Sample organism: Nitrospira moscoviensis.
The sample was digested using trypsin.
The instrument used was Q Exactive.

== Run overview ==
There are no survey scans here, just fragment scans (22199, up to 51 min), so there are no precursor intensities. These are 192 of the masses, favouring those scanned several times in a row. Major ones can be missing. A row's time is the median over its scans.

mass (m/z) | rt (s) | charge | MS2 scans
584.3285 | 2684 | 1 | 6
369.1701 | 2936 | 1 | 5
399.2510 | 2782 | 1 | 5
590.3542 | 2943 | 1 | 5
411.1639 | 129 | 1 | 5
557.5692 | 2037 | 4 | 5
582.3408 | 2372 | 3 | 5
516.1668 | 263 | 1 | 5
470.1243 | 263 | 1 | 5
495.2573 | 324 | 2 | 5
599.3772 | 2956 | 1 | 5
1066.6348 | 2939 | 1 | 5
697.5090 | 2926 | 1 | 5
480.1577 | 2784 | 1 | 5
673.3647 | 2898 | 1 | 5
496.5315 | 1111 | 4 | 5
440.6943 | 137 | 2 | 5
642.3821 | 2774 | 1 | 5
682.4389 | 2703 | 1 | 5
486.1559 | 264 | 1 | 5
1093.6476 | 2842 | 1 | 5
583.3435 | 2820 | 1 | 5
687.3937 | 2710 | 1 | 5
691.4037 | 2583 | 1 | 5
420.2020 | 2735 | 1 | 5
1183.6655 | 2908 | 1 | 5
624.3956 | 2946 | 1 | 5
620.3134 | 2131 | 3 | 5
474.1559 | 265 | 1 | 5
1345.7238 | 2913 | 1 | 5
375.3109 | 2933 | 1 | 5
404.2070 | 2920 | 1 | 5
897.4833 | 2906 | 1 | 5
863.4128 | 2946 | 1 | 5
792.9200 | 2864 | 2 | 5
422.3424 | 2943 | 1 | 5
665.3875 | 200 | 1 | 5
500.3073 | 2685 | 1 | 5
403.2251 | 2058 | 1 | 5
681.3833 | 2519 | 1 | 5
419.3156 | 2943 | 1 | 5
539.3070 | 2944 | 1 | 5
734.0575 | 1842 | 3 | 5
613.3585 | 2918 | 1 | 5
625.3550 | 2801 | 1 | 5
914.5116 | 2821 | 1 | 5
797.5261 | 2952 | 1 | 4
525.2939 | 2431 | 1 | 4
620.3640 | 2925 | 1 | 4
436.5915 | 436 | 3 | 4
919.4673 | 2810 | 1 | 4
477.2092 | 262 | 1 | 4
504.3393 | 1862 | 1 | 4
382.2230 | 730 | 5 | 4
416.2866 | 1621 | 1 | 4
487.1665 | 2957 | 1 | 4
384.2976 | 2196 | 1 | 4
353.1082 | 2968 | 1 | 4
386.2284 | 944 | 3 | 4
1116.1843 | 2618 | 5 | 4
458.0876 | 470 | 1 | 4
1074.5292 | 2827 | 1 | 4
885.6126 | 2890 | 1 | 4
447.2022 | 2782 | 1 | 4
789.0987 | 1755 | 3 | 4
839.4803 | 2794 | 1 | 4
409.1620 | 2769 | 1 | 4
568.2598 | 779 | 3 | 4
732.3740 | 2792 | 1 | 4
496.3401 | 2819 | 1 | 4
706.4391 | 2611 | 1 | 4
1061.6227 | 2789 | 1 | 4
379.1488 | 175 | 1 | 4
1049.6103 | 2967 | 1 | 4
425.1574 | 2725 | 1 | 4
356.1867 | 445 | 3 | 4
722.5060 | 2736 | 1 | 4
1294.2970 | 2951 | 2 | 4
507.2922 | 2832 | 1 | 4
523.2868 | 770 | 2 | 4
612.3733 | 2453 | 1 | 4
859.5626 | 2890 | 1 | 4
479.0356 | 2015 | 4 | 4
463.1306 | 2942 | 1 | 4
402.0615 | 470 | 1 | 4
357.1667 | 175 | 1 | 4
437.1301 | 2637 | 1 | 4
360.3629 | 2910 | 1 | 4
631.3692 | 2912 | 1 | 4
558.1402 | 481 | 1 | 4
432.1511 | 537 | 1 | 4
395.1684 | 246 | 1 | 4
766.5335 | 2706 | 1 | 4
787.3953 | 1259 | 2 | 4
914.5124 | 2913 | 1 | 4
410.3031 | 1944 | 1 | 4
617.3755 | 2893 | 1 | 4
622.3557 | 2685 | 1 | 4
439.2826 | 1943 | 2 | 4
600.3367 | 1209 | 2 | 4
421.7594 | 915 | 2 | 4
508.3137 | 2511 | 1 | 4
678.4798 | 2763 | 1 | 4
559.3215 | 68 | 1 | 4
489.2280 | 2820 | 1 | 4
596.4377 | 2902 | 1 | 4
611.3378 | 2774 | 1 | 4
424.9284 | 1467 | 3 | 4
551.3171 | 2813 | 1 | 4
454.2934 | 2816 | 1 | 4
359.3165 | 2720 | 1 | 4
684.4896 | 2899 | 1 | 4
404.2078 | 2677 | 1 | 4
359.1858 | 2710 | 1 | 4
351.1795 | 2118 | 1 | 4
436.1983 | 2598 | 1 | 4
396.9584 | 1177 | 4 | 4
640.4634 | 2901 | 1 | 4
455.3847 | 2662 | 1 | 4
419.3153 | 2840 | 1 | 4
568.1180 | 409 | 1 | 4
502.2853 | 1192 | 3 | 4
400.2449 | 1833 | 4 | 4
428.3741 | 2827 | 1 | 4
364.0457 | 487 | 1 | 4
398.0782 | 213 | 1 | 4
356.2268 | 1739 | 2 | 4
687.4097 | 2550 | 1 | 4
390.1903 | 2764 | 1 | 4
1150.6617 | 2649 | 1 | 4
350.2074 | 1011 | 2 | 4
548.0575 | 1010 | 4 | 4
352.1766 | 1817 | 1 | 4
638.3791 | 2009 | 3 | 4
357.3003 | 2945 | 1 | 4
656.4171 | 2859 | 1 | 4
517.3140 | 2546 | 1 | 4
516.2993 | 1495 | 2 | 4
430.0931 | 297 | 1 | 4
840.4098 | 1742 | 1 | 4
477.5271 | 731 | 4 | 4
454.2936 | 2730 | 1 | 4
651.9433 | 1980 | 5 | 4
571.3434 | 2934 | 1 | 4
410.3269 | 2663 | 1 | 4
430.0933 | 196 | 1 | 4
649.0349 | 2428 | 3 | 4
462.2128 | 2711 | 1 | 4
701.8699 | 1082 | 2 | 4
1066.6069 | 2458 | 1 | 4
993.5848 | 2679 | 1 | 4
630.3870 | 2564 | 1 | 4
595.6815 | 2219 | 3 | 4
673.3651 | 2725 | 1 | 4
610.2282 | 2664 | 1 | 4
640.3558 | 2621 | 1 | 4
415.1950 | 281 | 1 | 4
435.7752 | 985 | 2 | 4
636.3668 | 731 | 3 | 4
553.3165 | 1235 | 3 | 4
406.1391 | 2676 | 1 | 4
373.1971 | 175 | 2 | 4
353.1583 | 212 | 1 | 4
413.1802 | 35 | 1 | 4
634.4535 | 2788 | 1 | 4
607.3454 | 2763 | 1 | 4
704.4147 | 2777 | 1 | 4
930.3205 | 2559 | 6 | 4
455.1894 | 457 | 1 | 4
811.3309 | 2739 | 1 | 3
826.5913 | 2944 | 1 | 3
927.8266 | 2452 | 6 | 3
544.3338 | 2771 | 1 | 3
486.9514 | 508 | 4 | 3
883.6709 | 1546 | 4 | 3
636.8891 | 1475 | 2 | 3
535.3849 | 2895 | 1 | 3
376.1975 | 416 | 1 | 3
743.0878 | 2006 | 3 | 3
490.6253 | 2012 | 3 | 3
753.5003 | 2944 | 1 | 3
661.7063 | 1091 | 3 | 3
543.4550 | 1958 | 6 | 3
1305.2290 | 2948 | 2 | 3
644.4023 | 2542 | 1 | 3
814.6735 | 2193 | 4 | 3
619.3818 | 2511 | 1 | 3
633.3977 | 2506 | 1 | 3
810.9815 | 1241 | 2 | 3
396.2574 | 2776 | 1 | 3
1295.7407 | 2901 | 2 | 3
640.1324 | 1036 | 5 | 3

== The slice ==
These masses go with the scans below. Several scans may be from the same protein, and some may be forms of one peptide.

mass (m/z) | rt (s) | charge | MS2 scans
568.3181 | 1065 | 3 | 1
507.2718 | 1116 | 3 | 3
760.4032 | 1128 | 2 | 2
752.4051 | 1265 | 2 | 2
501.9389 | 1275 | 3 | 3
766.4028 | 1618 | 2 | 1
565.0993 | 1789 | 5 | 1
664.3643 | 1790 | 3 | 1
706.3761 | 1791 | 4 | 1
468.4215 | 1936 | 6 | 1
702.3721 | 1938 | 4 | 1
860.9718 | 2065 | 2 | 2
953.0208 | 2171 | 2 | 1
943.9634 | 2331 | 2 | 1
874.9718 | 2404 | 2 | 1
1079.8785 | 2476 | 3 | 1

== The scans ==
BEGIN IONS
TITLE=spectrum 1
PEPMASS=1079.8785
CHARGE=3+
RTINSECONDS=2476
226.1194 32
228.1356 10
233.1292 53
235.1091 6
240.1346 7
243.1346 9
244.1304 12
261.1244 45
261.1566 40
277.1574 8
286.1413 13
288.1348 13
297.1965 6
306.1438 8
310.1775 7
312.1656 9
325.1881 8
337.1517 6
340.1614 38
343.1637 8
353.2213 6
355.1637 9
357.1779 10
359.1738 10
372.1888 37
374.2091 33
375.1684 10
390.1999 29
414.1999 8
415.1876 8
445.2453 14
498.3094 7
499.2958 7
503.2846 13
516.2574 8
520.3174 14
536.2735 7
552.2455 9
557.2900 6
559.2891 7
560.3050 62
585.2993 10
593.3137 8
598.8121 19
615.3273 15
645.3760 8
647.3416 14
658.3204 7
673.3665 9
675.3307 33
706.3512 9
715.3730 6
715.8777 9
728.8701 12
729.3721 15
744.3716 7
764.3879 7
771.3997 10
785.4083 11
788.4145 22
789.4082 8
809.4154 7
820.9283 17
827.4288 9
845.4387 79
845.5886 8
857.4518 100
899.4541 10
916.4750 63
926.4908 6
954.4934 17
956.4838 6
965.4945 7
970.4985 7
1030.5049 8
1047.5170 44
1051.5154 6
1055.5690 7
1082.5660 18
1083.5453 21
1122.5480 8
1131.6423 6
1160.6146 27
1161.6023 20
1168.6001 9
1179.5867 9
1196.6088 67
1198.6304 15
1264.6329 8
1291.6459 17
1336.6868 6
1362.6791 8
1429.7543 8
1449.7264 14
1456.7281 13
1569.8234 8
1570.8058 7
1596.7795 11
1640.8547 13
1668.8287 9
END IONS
Proposed peptides: {"IEVRFPDPGANPYLAFSAMLMAGLDGIENK with an M+1 precursor": "99%"}
Protein: Glutamine synthetase (glnA, A0A0K2G9R8)
Fragment assignments: 261.1566 y2, 390.1999 y3, 503.2846 y4, 560.3050 y5, 675.3307 y6, 788.4145 y7, 845.4387 y8, 916.4750 y9, 1047.5170 y10, 1160.6146 y11, 1291.6459 y12, 1362.6791 y13, 1449.7264 y14, 1596.7795 y15, 243.1346 b2, 498.3094 b4, 645.3760 b5, 857.4518 b7, 1082.5660 b10, 1196.6088 b11, 598.8121 b11++, 647.3416 b12++, 1456.7281 b13, 728.8701 b13++, 1569.8234 b14, 785.4083 b14++, 1640.8547 b15, 820.9283 b15++, 244.1304 y2-NH3, 372.1888 y3-H2O, 771.3997 y7-NH3, 827.4288 y8-H2O, 899.4541 y9-NH3, 1179.5867 b11-NH3, 226.1194 internal PGA, 233.1292 internal PY-CO, 235.1091 internal FS, 261.1244 internal PY, 277.1574 internal YL, 286.1413 internal GLD, 288.1348 internal AFS-H2O, 306.1438 internal AFS, 340.1614 internal PGAN, 343.1637 internal GLDG, 357.1779 internal IEN, 374.2091 internal PYL, 375.1684 internal NPY, 414.1999 internal GIEN, 445.2453 internal PYLA, 516.2574 internal RFPD, 552.2455 internal PDPGAN, 729.3721 b13++ iso1

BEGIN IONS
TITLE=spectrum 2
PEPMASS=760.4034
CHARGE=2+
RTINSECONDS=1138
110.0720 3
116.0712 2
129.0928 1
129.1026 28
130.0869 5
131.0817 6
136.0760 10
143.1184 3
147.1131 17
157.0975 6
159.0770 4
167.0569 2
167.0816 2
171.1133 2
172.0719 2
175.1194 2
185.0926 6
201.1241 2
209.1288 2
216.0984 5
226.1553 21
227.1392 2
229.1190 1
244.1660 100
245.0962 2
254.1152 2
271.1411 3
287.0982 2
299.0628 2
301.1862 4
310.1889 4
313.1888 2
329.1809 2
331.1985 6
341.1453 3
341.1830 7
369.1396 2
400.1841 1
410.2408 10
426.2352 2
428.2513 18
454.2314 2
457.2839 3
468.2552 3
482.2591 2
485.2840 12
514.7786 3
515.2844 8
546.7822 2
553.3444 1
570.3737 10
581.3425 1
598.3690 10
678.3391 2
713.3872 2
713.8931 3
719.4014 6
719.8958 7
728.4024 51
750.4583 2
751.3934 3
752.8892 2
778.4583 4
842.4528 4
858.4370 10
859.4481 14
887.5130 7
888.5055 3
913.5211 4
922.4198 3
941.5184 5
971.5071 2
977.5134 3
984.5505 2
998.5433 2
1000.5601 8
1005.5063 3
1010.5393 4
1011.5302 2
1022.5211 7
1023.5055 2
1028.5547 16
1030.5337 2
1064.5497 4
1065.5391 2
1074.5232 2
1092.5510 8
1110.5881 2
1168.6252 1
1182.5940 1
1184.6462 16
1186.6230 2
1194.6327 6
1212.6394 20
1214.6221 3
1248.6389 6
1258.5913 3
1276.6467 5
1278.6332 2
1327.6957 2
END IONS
Proposed peptides: {"SAGIRIPM[Oxidation]YSPSPK": "99%"}
Protein: Glutamine synthetase (glnA, A0A0K2G9R8)
Fragment assignments: 147.1131 y1, 244.1660 y2, 331.1985 y3, 428.2513 y4, 515.2844 y5, 678.3391 y6, 159.0770 b2, 216.0984 b3, 329.1809 b4, 485.2840 b5, 598.3690 b6, 842.4528 b8, 1092.5510 b10, 546.7822 b10++, 1276.6467 b12, 129.1026 y1-H2O, 130.0869 y1-NH3, 226.1553 y2-H2O, 227.1392 y2-NH3, 313.1888 y3-H2O, 410.2408 y4-H2O, 858.4370 y8-CH4SO, 468.2552 b5-NH3, 581.3425 b6-NH3, 778.4583 b8-CH4SO, 941.5184 b9-CH4SO, 1028.5547 b10-CH4SO, 1212.6394 b12-CH4SO, 131.0817 a2, 301.1862 a4, 570.3737 a6, 1248.6389 a12, 728.4024 p-CH4SO++, 751.3934 p-H2O++, 143.1184 internal GI-CO, 157.0975 internal SP-CO, 167.0816 internal SP-H2O, 171.1133 internal GI, 185.0926 internal SP, 245.0962 internal PM[Oxidation], 136.0760 imm Y

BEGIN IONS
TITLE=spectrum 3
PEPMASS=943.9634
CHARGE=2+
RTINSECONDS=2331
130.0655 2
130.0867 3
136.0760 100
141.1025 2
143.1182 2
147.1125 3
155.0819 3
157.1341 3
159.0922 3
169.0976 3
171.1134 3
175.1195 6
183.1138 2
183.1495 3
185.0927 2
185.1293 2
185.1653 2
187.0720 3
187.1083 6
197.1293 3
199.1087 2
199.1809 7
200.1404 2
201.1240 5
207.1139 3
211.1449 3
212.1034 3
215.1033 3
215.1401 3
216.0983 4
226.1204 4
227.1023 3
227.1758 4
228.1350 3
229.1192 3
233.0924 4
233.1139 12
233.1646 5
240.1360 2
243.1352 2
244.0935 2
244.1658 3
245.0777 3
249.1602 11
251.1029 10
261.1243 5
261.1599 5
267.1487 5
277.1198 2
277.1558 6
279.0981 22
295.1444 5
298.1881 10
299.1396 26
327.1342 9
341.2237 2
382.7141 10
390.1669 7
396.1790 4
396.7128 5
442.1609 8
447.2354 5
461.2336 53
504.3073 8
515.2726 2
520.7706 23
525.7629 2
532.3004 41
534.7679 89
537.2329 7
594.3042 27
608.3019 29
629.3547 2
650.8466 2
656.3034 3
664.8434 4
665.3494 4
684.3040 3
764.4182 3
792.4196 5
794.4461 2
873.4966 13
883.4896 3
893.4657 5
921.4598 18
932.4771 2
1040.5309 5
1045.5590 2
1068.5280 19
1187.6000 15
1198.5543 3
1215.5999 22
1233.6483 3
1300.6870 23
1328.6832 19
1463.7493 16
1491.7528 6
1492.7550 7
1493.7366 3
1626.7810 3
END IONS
Proposed peptides: {"[Formyl]-LRPHPYEFFLYYDV": "85%"}
Protein: Glutamine synthetase (glnA, A0A0K2G9R8)
Fragment assignments: 233.1139 y2, 396.1790 y3, 298.1881 b2, 532.3004 b4, 629.3547 b5, 792.4196 b6, 921.4598 b7, 461.2336 b7++, 1068.5280 b8, 534.7679 b8++, 1215.5999 b9, 608.3019 b9++, 1328.6832 b10, 664.8434 b10++, 1491.7528 b11, 215.1033 y2-H2O, 515.2726 b4-NH3, 525.7629 b8-H2O++, 504.3073 a4, 764.4182 a6, 893.4657 a7, 1040.5309 a8, 1187.6000 a9, 1300.6870 a10, 1463.7493 a11, 233.1646 internal FL-CO, 249.1602 internal LY-CO, 251.1029 internal YD-CO, 261.1243 internal PY, 261.1599 internal FL, 267.1487 internal FF-CO, 277.1198 internal EF, 277.1558 internal LY, 279.0981 internal YD, 295.1444 internal FF, 299.1396 internal YY-CO, 327.1342 internal YY, 390.1669 internal PYE, 442.1609 internal YYD, 537.2329 internal PYEF, 684.3040 internal PYEFF, 136.0760 imm Y, 665.3494 b10++ iso1, 1492.7550 b11 iso1

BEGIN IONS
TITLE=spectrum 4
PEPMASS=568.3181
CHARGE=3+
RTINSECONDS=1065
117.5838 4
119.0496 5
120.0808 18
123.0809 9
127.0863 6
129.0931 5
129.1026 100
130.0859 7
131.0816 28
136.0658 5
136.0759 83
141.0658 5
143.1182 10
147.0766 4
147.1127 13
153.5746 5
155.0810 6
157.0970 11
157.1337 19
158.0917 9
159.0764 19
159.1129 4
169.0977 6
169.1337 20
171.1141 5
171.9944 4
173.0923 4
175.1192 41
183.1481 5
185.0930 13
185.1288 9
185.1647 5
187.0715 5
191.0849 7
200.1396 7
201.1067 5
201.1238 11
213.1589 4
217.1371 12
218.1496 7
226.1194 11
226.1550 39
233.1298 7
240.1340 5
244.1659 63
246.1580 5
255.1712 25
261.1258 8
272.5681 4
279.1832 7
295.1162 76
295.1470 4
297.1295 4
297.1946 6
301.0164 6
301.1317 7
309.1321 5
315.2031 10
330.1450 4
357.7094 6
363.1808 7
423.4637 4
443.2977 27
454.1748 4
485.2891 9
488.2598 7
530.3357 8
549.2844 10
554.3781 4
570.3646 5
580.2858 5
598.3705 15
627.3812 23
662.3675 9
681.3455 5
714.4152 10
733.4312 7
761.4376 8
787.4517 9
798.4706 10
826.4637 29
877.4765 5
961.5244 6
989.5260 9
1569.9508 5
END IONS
Against scan 2, the neutral mass is about 183.14 Da heavier. The peaks in common include that scan's b2, b5, b6 and y1.
Proposed peptides: {"SAGIRIPMYSPSPKAK": "99%"}
Protein: Glutamine synthetase (glnA, A0A0K2G9R8)
Fragment assignments: 147.1127 y1, 218.1496 y2, 443.2977 y4, 530.3357 y5, 627.3812 y6, 714.4152 y7, 357.7094 y7++, 877.4765 y8, 159.0764 b2, 485.2891 b5, 598.3705 b6, 826.4637 b8, 989.5260 b9, 129.1026 y1-H2O, 130.0859 y1-NH3, 200.1396 y2-H2O, 201.1238 y2-NH3, 141.0658 b2-H2O, 131.0816 a2, 798.4706 a8, 961.5244 a9, 297.1946 internal PKA, 136.0759 imm Y

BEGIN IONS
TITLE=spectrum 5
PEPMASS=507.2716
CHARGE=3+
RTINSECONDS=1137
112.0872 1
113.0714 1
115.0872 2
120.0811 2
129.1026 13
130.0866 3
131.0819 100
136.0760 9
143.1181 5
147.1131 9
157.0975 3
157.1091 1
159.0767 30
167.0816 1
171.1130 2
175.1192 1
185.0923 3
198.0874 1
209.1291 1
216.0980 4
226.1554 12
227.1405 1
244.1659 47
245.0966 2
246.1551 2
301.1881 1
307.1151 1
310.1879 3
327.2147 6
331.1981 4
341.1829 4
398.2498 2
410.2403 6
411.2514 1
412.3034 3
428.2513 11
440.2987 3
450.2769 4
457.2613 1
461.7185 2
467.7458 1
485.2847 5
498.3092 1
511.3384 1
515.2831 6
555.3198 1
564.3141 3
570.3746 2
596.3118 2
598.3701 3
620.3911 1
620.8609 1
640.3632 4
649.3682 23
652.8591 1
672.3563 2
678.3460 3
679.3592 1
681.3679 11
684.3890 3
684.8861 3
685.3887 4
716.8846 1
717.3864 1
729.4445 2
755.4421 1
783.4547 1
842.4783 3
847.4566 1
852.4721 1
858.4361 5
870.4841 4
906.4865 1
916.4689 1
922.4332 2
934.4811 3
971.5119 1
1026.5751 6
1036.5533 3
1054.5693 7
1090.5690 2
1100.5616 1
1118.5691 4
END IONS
The same neutral mass as scan 2, at another charge and at about the same time. Recurring here: scan 2's b5, b6, y1, y2, y3, y4, y5 and y6.
Proposed peptides: {"SAGIRIPM[Oxidation]YSPSPK": "99%"}
Protein: Glutamine synthetase (glnA, A0A0K2G9R8)
Fragment assignments: 147.1131 y1, 244.1659 y2, 331.1981 y3, 428.2513 y4, 515.2831 y5, 678.3460 y6, 922.4332 y8, 461.7185 y8++, 596.3118 y10++, 652.8591 y11++, 681.3679 y12++, 716.8846 y13++, 159.0767 b2, 216.0980 b3, 485.2847 b5, 598.3701 b6, 129.1026 y1-H2O, 130.0866 y1-NH3, 226.1554 y2-H2O, 227.1405 y2-NH3, 157.0975 y3-H2O++, 410.2403 y4-H2O, 858.4361 y8-CH4SO, 564.3141 y10-CH4SO++, 620.8609 y11-CH4SO++, 649.3682 y12-CH4SO++, 672.3563 y12-H2O++, 684.8861 y13-CH4SO++, 198.0874 b3-H2O, 131.0819 a2, 570.3746 a6, 143.1181 internal GI-CO, 167.0816 internal SP-H2O, 171.1130 internal GI, 185.0923 internal SP, 245.0966 internal PM[Oxidation], 327.2147 internal GIR, 398.2498 internal AGIR, 440.2987 internal GIRI, 112.0872 imm R-NH3, 136.0760 imm Y, 685.3887 y13-CH4SO++ iso1, 717.3864 y13++ iso1

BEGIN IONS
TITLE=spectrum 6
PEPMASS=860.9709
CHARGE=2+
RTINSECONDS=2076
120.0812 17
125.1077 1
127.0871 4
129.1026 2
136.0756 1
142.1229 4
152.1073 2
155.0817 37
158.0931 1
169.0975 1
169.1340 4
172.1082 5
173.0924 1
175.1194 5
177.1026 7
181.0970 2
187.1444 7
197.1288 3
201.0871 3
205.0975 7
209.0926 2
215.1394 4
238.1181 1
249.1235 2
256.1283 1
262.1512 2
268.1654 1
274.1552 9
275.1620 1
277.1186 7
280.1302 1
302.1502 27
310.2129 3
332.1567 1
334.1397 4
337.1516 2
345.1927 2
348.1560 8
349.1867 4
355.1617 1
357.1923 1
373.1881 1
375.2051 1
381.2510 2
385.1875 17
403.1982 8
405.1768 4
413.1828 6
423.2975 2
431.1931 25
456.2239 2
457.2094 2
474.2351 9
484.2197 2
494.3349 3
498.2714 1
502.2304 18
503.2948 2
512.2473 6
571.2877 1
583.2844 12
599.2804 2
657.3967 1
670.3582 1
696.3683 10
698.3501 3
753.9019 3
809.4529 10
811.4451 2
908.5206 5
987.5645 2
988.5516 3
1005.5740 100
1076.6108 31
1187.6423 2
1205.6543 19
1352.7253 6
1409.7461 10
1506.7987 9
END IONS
Proposed peptides: {"LTPGFEAPVLLAYSSR": "99%"}
Protein: Glutamine synthetase (glnA, A0A0K2G9R8)
Fragment assignments: 175.1194 y1, 262.1512 y2, 349.1867 y3, 512.2473 y4, 583.2844 y5, 696.3683 y6, 809.4529 y7, 908.5206 y8, 1005.5740 y9, 503.2948 y9++, 1076.6108 y10, 1205.6543 y11, 1352.7253 y12, 1409.7461 y13, 1506.7987 y14, 753.9019 y14++, 215.1394 b2, 158.0931 y1-NH3, 332.1567 y3-NH3, 987.5645 y9-H2O, 988.5516 y9-NH3, 1187.6423 y11-H2O, 197.1288 b2-H2O, 498.2714 b5-H2O, 698.3501 b7-H2O, 187.1444 a2, 127.0871 internal PG-CO, 155.0817 internal PG, 169.0975 internal AP, 173.0924 internal EA-CO, 177.1026 internal GF-CO, 201.0871 internal EA, 205.0975 internal GF, 238.1181 internal TPG-H2O, 249.1235 internal FE-CO, 256.1283 internal TPG, 268.1654 internal APV, 277.1186 internal FE, 302.1502 internal PGF, 310.2129 internal PVL, 334.1397 internal GFE, 348.1560 internal FEA, 381.2510 internal APVL, 403.1982 internal TPGF, 405.1768 internal GFEA, 423.2975 internal PVLL, 431.1931 internal PGFE, 494.3349 internal PVLLA, 502.2304 internal PGFEA, 599.2804 internal PGFEAP, 657.3967 internal PVLLAY, 120.0812 imm F, 136.0756 imm Y

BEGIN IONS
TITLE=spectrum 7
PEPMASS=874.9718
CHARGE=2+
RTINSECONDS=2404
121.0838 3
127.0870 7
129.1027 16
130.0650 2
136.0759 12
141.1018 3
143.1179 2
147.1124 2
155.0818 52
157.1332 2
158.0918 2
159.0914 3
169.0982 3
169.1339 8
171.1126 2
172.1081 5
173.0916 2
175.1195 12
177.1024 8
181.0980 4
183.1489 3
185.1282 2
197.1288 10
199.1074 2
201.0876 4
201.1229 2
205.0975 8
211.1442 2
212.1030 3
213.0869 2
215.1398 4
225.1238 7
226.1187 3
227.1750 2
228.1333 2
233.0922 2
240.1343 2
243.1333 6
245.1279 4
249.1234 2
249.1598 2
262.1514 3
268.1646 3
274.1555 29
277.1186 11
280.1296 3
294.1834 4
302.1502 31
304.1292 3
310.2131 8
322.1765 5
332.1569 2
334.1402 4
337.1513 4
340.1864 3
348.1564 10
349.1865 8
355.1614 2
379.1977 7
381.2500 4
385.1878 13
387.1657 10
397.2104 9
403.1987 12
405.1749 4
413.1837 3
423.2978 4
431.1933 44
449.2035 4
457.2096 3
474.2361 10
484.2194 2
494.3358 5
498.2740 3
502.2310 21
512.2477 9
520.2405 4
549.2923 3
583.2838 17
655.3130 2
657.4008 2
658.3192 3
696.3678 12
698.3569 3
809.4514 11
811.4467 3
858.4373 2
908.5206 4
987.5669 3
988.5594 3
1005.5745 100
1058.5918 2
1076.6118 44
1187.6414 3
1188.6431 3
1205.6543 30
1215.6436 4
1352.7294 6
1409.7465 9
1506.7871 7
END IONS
Compared with scan 6, this peptide measures about 28.00 Da heavier. Recurring here: that scan's y7, y8, y9, y10, y11, y12, y13 and y14.
Proposed peptides: {"[Formyl]-LTPGFEAPVLLAYSSR": "85%"}
Protein: Glutamine synthetase (glnA, A0A0K2G9R8)
Fragment assignments: 175.1195 y1, 262.1514 y2, 349.1865 y3, 512.2477 y4, 583.2838 y5, 696.3678 y6, 809.4514 y7, 908.5206 y8, 1005.5745 y9, 1076.6118 y10, 1205.6543 y11, 1352.7294 y12, 1409.7465 y13, 1506.7871 y14, 243.1333 b2, 340.1864 b3, 397.2104 b4, 158.0918 y1-NH3, 245.1279 y2-NH3, 332.1569 y3-NH3, 987.5669 y9-H2O, 1058.5918 y10-H2O, 1187.6414 y11-H2O, 225.1238 b2-H2O, 322.1765 b3-H2O, 379.1977 b4-H2O, 655.3130 b6-H2O, 215.1398 a2, 127.0870 internal PG-CO, 141.1018 internal AP-CO, 155.0818 internal PG, 157.1332 internal LA-CO, 169.0982 internal AP, 169.1339 internal PV-CO, 171.1126 internal TP-CO, 173.0916 internal EA-CO, 177.1024 internal GF-CO, 181.0980 internal TP-H2O, 185.1282 internal LA, 197.1288 internal PV, 199.1074 internal TP, 201.0876 internal EA, 205.0975 internal GF, 227.1750 internal LL, 249.1234 internal FE-CO, 268.1646 internal APV, 277.1186 internal FE, 302.1502 internal PGF, 310.2131 internal PVL, 334.1402 internal GFE, 348.1564 internal FEA, 381.2500 internal APVL, 403.1987 internal TPGF, 405.1749 internal GFEA, 423.2978 internal PVLL, 431.1933 internal PGFE, 494.3358 internal PVLLA, 502.2310 internal PGFEA, 657.4008 internal PVLLAY, 136.0759 imm Y, 1188.6431 y11-H2O iso1

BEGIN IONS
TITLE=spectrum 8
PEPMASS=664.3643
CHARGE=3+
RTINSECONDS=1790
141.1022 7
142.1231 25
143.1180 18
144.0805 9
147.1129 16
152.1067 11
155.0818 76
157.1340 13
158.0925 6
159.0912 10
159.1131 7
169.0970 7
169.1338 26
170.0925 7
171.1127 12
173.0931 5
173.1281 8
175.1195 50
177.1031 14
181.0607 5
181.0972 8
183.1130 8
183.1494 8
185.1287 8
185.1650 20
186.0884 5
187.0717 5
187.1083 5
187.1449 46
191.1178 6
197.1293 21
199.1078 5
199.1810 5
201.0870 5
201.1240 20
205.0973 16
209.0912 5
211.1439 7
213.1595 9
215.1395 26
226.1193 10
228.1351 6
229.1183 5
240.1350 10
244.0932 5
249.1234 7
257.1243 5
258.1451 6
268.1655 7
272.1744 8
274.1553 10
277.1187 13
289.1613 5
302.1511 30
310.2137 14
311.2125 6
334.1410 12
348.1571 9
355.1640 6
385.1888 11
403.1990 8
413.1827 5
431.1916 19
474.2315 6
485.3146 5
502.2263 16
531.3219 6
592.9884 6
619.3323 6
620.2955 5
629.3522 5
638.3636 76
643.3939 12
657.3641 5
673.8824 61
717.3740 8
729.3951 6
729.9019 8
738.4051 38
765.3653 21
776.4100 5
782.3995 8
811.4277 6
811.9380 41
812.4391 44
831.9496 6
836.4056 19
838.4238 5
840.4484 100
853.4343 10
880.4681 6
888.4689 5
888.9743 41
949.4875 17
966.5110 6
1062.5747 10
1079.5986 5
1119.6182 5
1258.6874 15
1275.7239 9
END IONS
Compared with scan 6, this peptide measures about 270.14 Da heavier. Recurring here: that scan's b2 and y1. Shifted by that mass: scan 6's y3 to 619.3323 (y5 here), y4 to 782.3995 (y6 here), y5 to 853.4343 (y7 here), y6 to 966.5110 (y8 here), y7 to 1079.5986 (y9 here).
Proposed peptides: {"LTPGFEAPVLLAYSSRNR": "99%"}
Protein: Glutamine synthetase (glnA, A0A0K2G9R8)
Fragment assignments: 175.1195 y1, 289.1613 y2, 619.3323 y5, 782.3995 y6, 853.4343 y7, 966.5110 y8, 1079.5986 y9, 1275.7239 y11, 638.3636 y11++, 673.8824 y12++, 738.4051 y13++, 811.9380 y14++, 840.4484 y15++, 888.9743 y16++, 592.9884 y16+++, 215.1395 b2, 158.0925 y1-NH3, 765.3653 y6-NH3, 836.4056 y7-NH3, 949.4875 y8-NH3, 1062.5747 y9-NH3, 1258.6874 y11-NH3, 629.3522 y11-H2O++, 729.3951 y13-H2O++, 880.4681 y16-NH3++, 197.1293 b2-H2O, 187.1449 a2, 141.1022 internal AP-CO, 155.0818 internal PG, 157.1340 internal LA-CO, 169.0970 internal AP, 171.1127 internal TP-CO, 173.0931 internal EA-CO, 177.1031 internal GF-CO, 181.0972 internal TP-H2O, 185.1287 internal LA, 185.1650 internal VL-CO, 199.1078 internal TP, 201.0870 internal EA, 205.0973 internal GF, 213.1595 internal VL, 249.1234 internal FE-CO, 268.1655 internal APV, 277.1187 internal FE, 302.1511 internal PGF, 310.2137 internal PVL, 334.1410 internal GFE, 348.1571 internal FEA, 403.1990 internal TPGF, 431.1916 internal PGFE, 729.9019 y13-H2O++ iso1, 812.4391 y14++ iso1

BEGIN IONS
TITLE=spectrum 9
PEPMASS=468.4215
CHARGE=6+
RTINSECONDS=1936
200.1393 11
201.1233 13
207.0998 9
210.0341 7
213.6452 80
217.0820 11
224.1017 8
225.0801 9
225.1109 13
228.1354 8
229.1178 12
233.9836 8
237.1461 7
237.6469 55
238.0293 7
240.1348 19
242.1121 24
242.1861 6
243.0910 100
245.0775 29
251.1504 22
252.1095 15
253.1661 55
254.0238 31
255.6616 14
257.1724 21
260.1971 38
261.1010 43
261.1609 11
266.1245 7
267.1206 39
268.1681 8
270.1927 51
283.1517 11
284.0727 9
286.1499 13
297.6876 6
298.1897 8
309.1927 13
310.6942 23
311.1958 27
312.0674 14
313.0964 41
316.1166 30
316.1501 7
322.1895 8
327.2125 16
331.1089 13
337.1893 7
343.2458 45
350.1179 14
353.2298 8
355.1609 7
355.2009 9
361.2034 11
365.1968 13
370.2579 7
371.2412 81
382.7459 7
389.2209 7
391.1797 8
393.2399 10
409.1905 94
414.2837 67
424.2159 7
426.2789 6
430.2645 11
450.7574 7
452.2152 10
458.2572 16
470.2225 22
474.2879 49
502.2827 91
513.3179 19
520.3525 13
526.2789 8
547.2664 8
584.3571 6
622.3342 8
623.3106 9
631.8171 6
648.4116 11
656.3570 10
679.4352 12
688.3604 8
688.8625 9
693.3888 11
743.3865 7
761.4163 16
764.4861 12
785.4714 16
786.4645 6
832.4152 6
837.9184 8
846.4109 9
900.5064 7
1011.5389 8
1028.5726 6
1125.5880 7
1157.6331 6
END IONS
Proposed peptides: {"IRTMPGSLDEALHNLEKDHQFLLK": "99%"}
Protein: Glutamine synthetase (glnA, A0A0K2G9R8)
Fragment assignments: 260.1971 y2, 520.3525 y4, 648.4116 y5, 785.4714 y6, 393.2399 y6++, 900.5064 y7, 450.7574 y7++, 1157.6331 y9, 761.4163 y12++, 688.3604 y17+++, 270.1927 b2, 371.2412 b3, 502.2827 b4, 656.3570 b6, 743.3865 b7, 242.1861 y2-H2O, 253.1661 b2-NH3, 353.2298 b3-H2O, 343.2458 a3, 474.2879 a4, 224.1017 internal PGS-H2O, 242.1121 internal PGS, 316.1166 internal DEA, 316.1501 internal SLD, 322.1895 internal ALH, 355.2009 internal PGSL, 365.1968 internal LHN, 389.2209 internal QFL, 470.2225 internal PGSLD, 526.2789 internal HQFL

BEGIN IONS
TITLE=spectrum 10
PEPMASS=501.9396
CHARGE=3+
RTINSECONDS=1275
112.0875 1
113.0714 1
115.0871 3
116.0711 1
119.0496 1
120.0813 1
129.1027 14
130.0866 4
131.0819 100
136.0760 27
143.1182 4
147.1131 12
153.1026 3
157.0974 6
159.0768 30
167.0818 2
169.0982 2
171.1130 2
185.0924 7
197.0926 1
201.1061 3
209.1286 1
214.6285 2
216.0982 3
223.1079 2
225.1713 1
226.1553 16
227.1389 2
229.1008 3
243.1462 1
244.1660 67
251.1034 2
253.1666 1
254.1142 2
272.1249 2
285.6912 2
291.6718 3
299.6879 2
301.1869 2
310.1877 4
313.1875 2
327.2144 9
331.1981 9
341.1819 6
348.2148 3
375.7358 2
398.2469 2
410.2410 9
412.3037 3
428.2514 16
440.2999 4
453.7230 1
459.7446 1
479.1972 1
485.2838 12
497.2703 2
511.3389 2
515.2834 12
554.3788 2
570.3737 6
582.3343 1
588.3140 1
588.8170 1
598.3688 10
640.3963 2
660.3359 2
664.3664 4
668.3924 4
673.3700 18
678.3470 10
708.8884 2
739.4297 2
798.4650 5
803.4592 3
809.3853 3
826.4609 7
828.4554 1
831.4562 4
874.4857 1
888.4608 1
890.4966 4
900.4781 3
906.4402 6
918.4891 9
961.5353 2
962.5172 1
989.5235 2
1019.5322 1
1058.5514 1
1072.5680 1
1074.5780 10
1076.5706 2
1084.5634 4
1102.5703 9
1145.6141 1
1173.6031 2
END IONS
Compared with scan 2, this peptide measures about 16.00 Da lighter. The peaks in common include scan 2's b5, b6, y1, y2, y3, y4, y5 and y6. Shifted by that mass: scan 2's b8 to 826.4609.
Proposed peptides: {"SAGIRIPMYSPSPK": "99%"}
Protein: Glutamine synthetase (glnA, A0A0K2G9R8)
Fragment assignments: 147.1131 y1, 244.1660 y2, 331.1981 y3, 428.2514 y4, 214.6285 y4++, 515.2834 y5, 678.3470 y6, 809.3853 y7, 906.4402 y8, 453.7230 y8++, 1019.5322 y9, 588.3140 y10++, 673.3700 y12++, 708.8884 y13++, 159.0768 b2, 216.0982 b3, 485.2838 b5, 243.1462 b5++, 598.3688 b6, 299.6879 b6++, 348.2148 b7++, 826.4609 b8, 989.5235 b9, 1173.6031 b11, 129.1027 y1-H2O, 130.0866 y1-NH3, 226.1553 y2-H2O, 227.1389 y2-NH3, 313.1875 y3-H2O, 157.0974 y3-H2O++, 410.2410 y4-H2O, 497.2703 y5-H2O, 660.3359 y6-H2O, 664.3664 y12-H2O++, 1058.5514 b10-H2O, 131.0819 a2, 570.3737 a6, 798.4650 a8, 961.5353 a9, 1145.6141 a11, 143.1182 internal GI-CO, 167.0818 internal SP-H2O, 171.1130 internal GI, 185.0924 internal SP, 201.1061 internal PM-CO, 223.1079 internal YS-CO, 229.1008 internal PM, 251.1034 internal YS, 254.1142 internal SPS-H2O, 272.1249 internal SPS, 327.2144 internal GIR, 440.2999 internal GIRI, 479.1972 internal PMYS, 112.0875 imm R-NH3, 136.0760 imm Y, 588.8170 y10++ iso1

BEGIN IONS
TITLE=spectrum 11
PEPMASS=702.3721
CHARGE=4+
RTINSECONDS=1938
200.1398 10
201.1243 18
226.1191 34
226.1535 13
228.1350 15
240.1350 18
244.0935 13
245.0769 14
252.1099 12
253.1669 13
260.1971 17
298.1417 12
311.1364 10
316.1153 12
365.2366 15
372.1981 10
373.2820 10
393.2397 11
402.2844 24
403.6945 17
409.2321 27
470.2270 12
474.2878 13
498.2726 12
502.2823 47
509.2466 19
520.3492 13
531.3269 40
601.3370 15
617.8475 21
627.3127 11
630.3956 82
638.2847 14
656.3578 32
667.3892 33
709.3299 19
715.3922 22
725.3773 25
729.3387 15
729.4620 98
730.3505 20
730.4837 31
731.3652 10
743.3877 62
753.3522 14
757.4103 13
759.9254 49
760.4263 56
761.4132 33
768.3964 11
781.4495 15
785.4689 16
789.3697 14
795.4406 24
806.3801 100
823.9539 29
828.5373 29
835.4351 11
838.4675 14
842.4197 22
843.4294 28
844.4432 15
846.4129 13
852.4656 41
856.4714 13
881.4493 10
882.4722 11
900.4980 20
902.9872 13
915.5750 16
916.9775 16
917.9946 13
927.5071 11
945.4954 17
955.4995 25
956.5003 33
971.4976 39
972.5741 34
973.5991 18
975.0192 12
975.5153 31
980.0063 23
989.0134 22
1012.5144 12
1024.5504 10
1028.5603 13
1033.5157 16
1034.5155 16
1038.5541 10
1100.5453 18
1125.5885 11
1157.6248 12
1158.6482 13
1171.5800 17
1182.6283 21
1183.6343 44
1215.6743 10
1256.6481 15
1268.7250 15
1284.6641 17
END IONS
Proposed peptides: {"IRTMPGSLDEALHNLEKDHQFLLK with an M+1 precursor": "98%"}
Protein: Glutamine synthetase (glnA, A0A0K2G9R8)
Fragment assignments: 260.1971 y2, 373.2820 y3, 520.3492 y4, 785.4689 y6, 393.2397 y6++, 900.4980 y7, 1157.6248 y9, 761.4132 y12++, 917.9946 y15++, 975.5153 y16++, 502.2823 b4, 656.3578 b6, 743.3877 b7, 372.1981 b7++, 856.4714 b8, 971.4976 b9, 1100.5453 b10, 1171.5800 b11, 1284.6641 b12, 768.3964 b14++, 253.1669 b2-NH3, 725.3773 b7-H2O, 838.4675 b8-H2O, 474.2878 a4, 715.3922 a7, 316.1153 internal DEA, 470.2270 internal PGSLD, 509.2466 internal KDHQ

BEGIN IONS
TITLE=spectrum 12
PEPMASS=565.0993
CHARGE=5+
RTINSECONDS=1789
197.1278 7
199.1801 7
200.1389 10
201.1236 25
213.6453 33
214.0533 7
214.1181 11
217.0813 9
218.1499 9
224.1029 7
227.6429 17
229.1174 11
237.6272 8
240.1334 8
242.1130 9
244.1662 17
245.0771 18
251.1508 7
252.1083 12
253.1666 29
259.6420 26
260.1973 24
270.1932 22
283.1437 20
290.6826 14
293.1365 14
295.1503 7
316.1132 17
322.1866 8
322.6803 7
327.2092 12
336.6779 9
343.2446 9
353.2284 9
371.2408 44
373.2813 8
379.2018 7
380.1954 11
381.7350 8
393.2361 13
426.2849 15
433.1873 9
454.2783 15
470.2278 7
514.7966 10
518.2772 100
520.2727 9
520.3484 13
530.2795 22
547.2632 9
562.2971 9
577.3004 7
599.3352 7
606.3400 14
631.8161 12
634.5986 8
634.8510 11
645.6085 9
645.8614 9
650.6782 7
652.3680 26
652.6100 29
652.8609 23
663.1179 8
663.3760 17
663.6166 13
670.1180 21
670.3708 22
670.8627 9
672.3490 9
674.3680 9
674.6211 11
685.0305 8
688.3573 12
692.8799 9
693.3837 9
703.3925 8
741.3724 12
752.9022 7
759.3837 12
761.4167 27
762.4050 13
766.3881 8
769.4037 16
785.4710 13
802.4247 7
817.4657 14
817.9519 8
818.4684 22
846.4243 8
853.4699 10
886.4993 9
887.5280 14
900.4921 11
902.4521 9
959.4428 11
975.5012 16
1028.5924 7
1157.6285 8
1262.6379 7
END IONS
Relative to scan 9, the neutral mass is about 15.97 Da heavier. The peaks in common include scan 9's y2, y4, y6, y6++, y7, y9, y12++ and y17+++.
Proposed peptides: {"IRTM[Oxidation]PGSLDEALHNLEKDHQFLLK": "99%"}
Protein: Glutamine synthetase (glnA, A0A0K2G9R8)
Fragment assignments: 260.1973 y2, 373.2813 y3, 520.3484 y4, 785.4710 y6, 393.2361 y6++, 900.4921 y7, 1028.5924 y8, 514.7966 y8++, 1157.6285 y9, 692.8799 y11++, 761.4167 y12++, 817.9519 y13++, 853.4699 y14++, 975.5012 y16++, 650.6782 y16+++, 688.3573 y17+++, 270.1932 b2, 371.2408 b3, 518.2772 b4, 259.6420 b4++, 672.3490 b6, 336.6779 b6++, 759.3837 b7, 380.1954 b7++, 752.9022 y12-NH3++, 253.1666 b2-NH3, 353.2284 b3-H2O, 454.2783 b4-CH4SO, 741.3724 b7-H2O, 343.2446 a3, 224.1029 internal PGS-H2O, 242.1130 internal PGS, 316.1132 internal DEA, 322.1866 internal ALH, 470.2278 internal PGSLD, 693.3837 y11++ iso1

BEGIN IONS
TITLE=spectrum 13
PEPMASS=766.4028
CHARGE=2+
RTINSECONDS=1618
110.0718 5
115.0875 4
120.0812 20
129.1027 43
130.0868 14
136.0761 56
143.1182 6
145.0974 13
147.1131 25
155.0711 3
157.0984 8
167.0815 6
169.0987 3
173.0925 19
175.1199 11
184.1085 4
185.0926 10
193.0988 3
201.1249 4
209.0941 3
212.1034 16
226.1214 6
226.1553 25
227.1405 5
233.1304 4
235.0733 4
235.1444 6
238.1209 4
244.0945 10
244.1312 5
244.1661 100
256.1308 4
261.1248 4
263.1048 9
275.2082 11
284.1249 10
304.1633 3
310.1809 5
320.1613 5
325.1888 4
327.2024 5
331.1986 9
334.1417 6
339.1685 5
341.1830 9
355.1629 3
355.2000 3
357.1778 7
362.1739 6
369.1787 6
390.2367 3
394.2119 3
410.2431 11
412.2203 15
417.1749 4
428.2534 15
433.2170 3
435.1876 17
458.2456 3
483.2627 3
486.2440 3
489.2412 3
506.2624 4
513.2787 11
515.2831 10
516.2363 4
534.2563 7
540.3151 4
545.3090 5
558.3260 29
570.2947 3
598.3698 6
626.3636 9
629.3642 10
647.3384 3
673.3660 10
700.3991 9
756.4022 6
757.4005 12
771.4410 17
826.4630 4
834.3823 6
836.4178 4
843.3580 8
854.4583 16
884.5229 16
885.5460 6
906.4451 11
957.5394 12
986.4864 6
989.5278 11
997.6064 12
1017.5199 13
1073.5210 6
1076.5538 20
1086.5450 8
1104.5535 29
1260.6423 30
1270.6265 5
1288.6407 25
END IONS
Relative to scan 10, this peptide measures about 27.99 Da heavier. The peaks in common include that scan's y1, y2, y3, y4, y5, y8 and y12++. Shifted by that mass: scan 10's b3 to 244.0945, b5 to 513.2787, b6 to 626.3636, b8 to 854.4583, b9 to 1017.5199.
Proposed peptides: {"[Formyl]-SAGIRIPMYSPSPK": "90%"}
Protein: Glutamine synthetase (glnA, A0A0K2G9R8)
Fragment assignments: 147.1131 y1, 244.1661 y2, 331.1986 y3, 428.2534 y4, 515.2831 y5, 906.4451 y8, 673.3660 y12++, 244.0945 b3, 357.1778 b4, 513.2787 b5, 626.3636 b6, 854.4583 b8, 1017.5199 b9, 1104.5535 b10, 1288.6407 b12, 129.1027 y1-H2O, 130.0868 y1-NH3, 226.1553 y2-H2O, 227.1405 y2-NH3, 410.2431 y4-H2O, 339.1685 b4-H2O, 1086.5450 b10-H2O, 1270.6265 b12-H2O, 598.3698 a6, 826.4630 a8, 989.5278 a9, 1076.5538 a10, 1260.6423 a12, 757.4005 p-H2O++, 369.1787 internal SPSP, 435.1876 internal YSPS, 136.0761 imm Y

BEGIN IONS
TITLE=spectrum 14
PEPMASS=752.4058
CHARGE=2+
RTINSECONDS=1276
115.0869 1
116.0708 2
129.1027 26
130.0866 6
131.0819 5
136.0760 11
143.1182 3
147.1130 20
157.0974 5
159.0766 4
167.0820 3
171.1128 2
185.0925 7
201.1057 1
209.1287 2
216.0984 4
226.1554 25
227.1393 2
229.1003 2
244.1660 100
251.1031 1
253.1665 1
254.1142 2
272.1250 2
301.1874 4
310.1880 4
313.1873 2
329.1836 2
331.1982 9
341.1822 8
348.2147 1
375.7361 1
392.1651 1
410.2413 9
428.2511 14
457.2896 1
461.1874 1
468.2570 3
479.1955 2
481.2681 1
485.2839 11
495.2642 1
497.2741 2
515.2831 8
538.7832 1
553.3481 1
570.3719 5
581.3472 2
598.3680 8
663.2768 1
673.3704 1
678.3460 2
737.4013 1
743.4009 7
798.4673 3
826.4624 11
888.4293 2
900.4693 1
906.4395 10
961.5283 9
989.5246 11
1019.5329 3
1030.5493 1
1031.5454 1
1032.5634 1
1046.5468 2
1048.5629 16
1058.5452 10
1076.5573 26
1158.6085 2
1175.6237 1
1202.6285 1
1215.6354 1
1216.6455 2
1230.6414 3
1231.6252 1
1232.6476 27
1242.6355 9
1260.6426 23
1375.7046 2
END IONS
The same neutral mass as scan 10, in a different charge state and at about the same time. The peaks in common include scan 10's y2, y3, y4, y5, y6, y8, y9 and y12++.
Proposed peptides: {"SAGIRIPMYSPSPK": "99%"}
Protein: Glutamine synthetase (glnA, A0A0K2G9R8)
Fragment assignments: 147.1130 y1, 244.1660 y2, 331.1982 y3, 428.2511 y4, 515.2831 y5, 678.3460 y6, 906.4395 y8, 1019.5329 y9, 1175.6237 y10, 673.3704 y12++, 159.0766 b2, 216.0984 b3, 329.1836 b4, 485.2839 b5, 598.3680 b6, 348.2147 b7++, 826.4624 b8, 989.5246 b9, 495.2642 b9++, 1076.5573 b10, 538.7832 b10++, 1260.6426 b12, 129.1027 y1-H2O, 130.0866 y1-NH3, 226.1554 y2-H2O, 227.1393 y2-NH3, 313.1873 y3-H2O, 410.2413 y4-H2O, 497.2741 y5-H2O, 888.4293 y8-H2O, 1158.6085 y10-NH3, 468.2570 b5-NH3, 581.3472 b6-NH3, 1058.5452 b10-H2O, 1242.6355 b12-H2O, 131.0819 a2, 301.1874 a4, 457.2896 a5, 570.3719 a6, 798.4673 a8, 961.5283 a9, 1048.5629 a10, 1232.6476 a12, 743.4009 p-H2O++, 143.1182 internal GI-CO, 157.0974 internal SP-CO, 167.0820 internal SP-H2O, 171.1128 internal GI, 185.0925 internal SP, 201.1057 internal PM-CO, 229.1003 internal PM, 251.1031 internal YS, 254.1142 internal SPS-H2O, 272.1250 internal SPS, 392.1651 internal PMY, 479.1955 internal PMYS, 663.2768 internal PMYSPS, 136.0760 imm Y

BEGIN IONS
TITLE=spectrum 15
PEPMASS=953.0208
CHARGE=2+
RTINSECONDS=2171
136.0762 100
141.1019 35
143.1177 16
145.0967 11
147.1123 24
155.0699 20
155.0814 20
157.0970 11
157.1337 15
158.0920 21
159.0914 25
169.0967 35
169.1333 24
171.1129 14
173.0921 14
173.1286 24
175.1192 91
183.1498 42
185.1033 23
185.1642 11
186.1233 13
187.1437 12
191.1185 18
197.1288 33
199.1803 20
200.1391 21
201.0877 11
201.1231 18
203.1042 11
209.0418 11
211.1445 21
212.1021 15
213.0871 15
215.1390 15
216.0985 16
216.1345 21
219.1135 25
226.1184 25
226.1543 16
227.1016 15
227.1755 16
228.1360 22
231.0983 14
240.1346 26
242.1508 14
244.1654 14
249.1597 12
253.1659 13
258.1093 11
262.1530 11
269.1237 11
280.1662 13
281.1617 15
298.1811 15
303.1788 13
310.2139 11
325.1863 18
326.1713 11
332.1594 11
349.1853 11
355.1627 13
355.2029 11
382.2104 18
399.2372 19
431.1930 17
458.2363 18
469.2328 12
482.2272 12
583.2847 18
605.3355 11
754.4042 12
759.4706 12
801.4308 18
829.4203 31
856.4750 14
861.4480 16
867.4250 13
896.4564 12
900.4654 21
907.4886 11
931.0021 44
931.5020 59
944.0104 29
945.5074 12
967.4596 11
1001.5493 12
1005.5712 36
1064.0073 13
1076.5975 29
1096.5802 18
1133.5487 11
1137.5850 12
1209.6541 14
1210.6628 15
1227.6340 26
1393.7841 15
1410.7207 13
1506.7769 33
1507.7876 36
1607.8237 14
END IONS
Compared with scan 7, the neutral mass is about 156.10 Da heavier. Shared peaks include that scan's y1, y2, y3, y5, y9, y10 and y14. Moved by the same mass: scan 7's b2 to 399.2372 (b3 here).
Proposed peptides: {"[Formyl]-RLTPGFEAPVLLAYSSR": "85%"}
Protein: Glutamine synthetase (glnA, A0A0K2G9R8)
Fragment assignments: 175.1192 y1, 262.1530 y2, 349.1853 y3, 583.2847 y5, 1005.5712 y9, 1076.5975 y10, 1506.7769 y14, 1607.8237 y15, 185.1033 b1, 399.2372 b3, 829.4203 b7, 900.4654 b8, 1096.5802 b10, 1209.6541 b11, 605.3355 b11++, 1393.7841 b13, 158.0920 y1-NH3, 332.1594 y3-NH3, 281.1617 b2-NH3, 382.2104 b3-NH3, 801.4308 a7, 944.0104 p-H2O++, 310.2139 internal PVL, 431.1930 internal PGFE, 136.0762 imm Y, 1210.6628 b11 iso1, 1507.7876 y14 iso1

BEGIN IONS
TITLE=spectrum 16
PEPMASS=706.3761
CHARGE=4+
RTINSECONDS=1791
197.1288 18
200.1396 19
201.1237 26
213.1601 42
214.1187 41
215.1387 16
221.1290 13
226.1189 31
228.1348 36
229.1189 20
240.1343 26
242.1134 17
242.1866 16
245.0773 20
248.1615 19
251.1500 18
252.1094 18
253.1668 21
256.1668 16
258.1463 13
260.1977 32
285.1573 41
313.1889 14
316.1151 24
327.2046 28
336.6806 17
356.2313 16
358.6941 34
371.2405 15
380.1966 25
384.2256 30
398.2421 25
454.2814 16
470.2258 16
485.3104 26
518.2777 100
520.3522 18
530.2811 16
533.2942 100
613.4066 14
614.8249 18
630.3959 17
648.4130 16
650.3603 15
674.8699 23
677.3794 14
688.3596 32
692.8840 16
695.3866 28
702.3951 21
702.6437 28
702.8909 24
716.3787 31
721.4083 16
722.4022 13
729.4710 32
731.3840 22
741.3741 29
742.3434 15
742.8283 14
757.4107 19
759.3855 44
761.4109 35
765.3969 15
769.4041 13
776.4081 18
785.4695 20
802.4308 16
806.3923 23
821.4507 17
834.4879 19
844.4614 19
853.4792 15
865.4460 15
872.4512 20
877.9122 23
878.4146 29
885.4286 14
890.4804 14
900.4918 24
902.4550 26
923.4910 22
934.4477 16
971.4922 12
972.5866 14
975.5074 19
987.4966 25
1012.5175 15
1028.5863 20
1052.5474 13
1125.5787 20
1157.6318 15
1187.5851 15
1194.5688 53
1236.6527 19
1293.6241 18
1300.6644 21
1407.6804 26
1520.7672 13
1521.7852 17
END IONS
Proposed peptides: {"IRTM[Oxidation]PGSLDEALHNLEKDHQFLLK with an M+1 precursor": "99%"}
Protein: Glutamine synthetase (glnA, A0A0K2G9R8)
Fragment assignments: 260.1977 y2, 520.3522 y4, 648.4130 y5, 785.4695 y6, 900.4918 y7, 1028.5863 y8, 1157.6318 y9, 692.8840 y11++, 761.4109 y12++, 853.4792 y14++, 975.5074 y16++, 688.3596 y17+++, 371.2405 b3, 518.2777 b4, 336.6806 b6++, 759.3855 b7, 380.1966 b7++, 987.4966 b9, 1187.5851 b11, 1300.6644 b12, 242.1866 y2-H2O, 844.4614 y14-H2O++, 253.1668 b2-NH3, 454.2814 b4-CH4SO, 695.3866 b7-CH4SO, 741.3741 b7-H2O, 1052.5474 b10-CH4SO, 240.1343 internal GSL-H2O, 242.1134 internal PGS, 258.1463 internal GSL, 316.1151 internal DEA, 470.2258 internal PGSLD

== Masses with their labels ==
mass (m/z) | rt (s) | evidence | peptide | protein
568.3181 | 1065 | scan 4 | SAGIRIPMYSPSPKAK | glnA
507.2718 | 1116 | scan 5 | SAGIRIPM[Oxidation]YSPSPK | glnA
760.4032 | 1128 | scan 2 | SAGIRIPM[Oxidation]YSPSPK | glnA
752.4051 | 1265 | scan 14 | SAGIRIPMYSPSPK | glnA
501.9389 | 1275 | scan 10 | SAGIRIPMYSPSPK | glnA
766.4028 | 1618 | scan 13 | [Formyl]-SAGIRIPMYSPSPK | glnA
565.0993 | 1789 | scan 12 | IRTM[Oxidation]PGSLDEALHNLEKDHQFLLK | glnA
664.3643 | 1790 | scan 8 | LTPGFEAPVLLAYSSRNR | glnA
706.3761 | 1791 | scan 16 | IRTM[Oxidation]PGSLDEALHNLEKDHQFLLK with an M+1 precursor | glnA
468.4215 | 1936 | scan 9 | IRTMPGSLDEALHNLEKDHQFLLK | glnA
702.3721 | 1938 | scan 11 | IRTMPGSLDEALHNLEKDHQFLLK with an M+1 precursor | glnA
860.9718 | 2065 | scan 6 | LTPGFEAPVLLAYSSR | glnA
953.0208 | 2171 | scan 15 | [Formyl]-RLTPGFEAPVLLAYSSR | glnA
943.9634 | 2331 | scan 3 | [Formyl]-LRPHPYEFFLYYDV | glnA
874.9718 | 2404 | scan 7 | [Formyl]-LTPGFEAPVLLAYSSR | glnA
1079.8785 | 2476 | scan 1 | IEVRFPDPGANPYLAFSAMLMAGLDGIENK with an M+1 precursor | glnA

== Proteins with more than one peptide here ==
- Scans 1, 2, 3, 4, 5, 6, 7, 8, 9, 10, 11, 12, 13, 14, 15 and 16: 8 peptides of Glutamine synthetase (glnA, A0A0K2G9R8). These scans cover residues 320-354, 356-385, 407-430 and 456-469 of its 469 residues.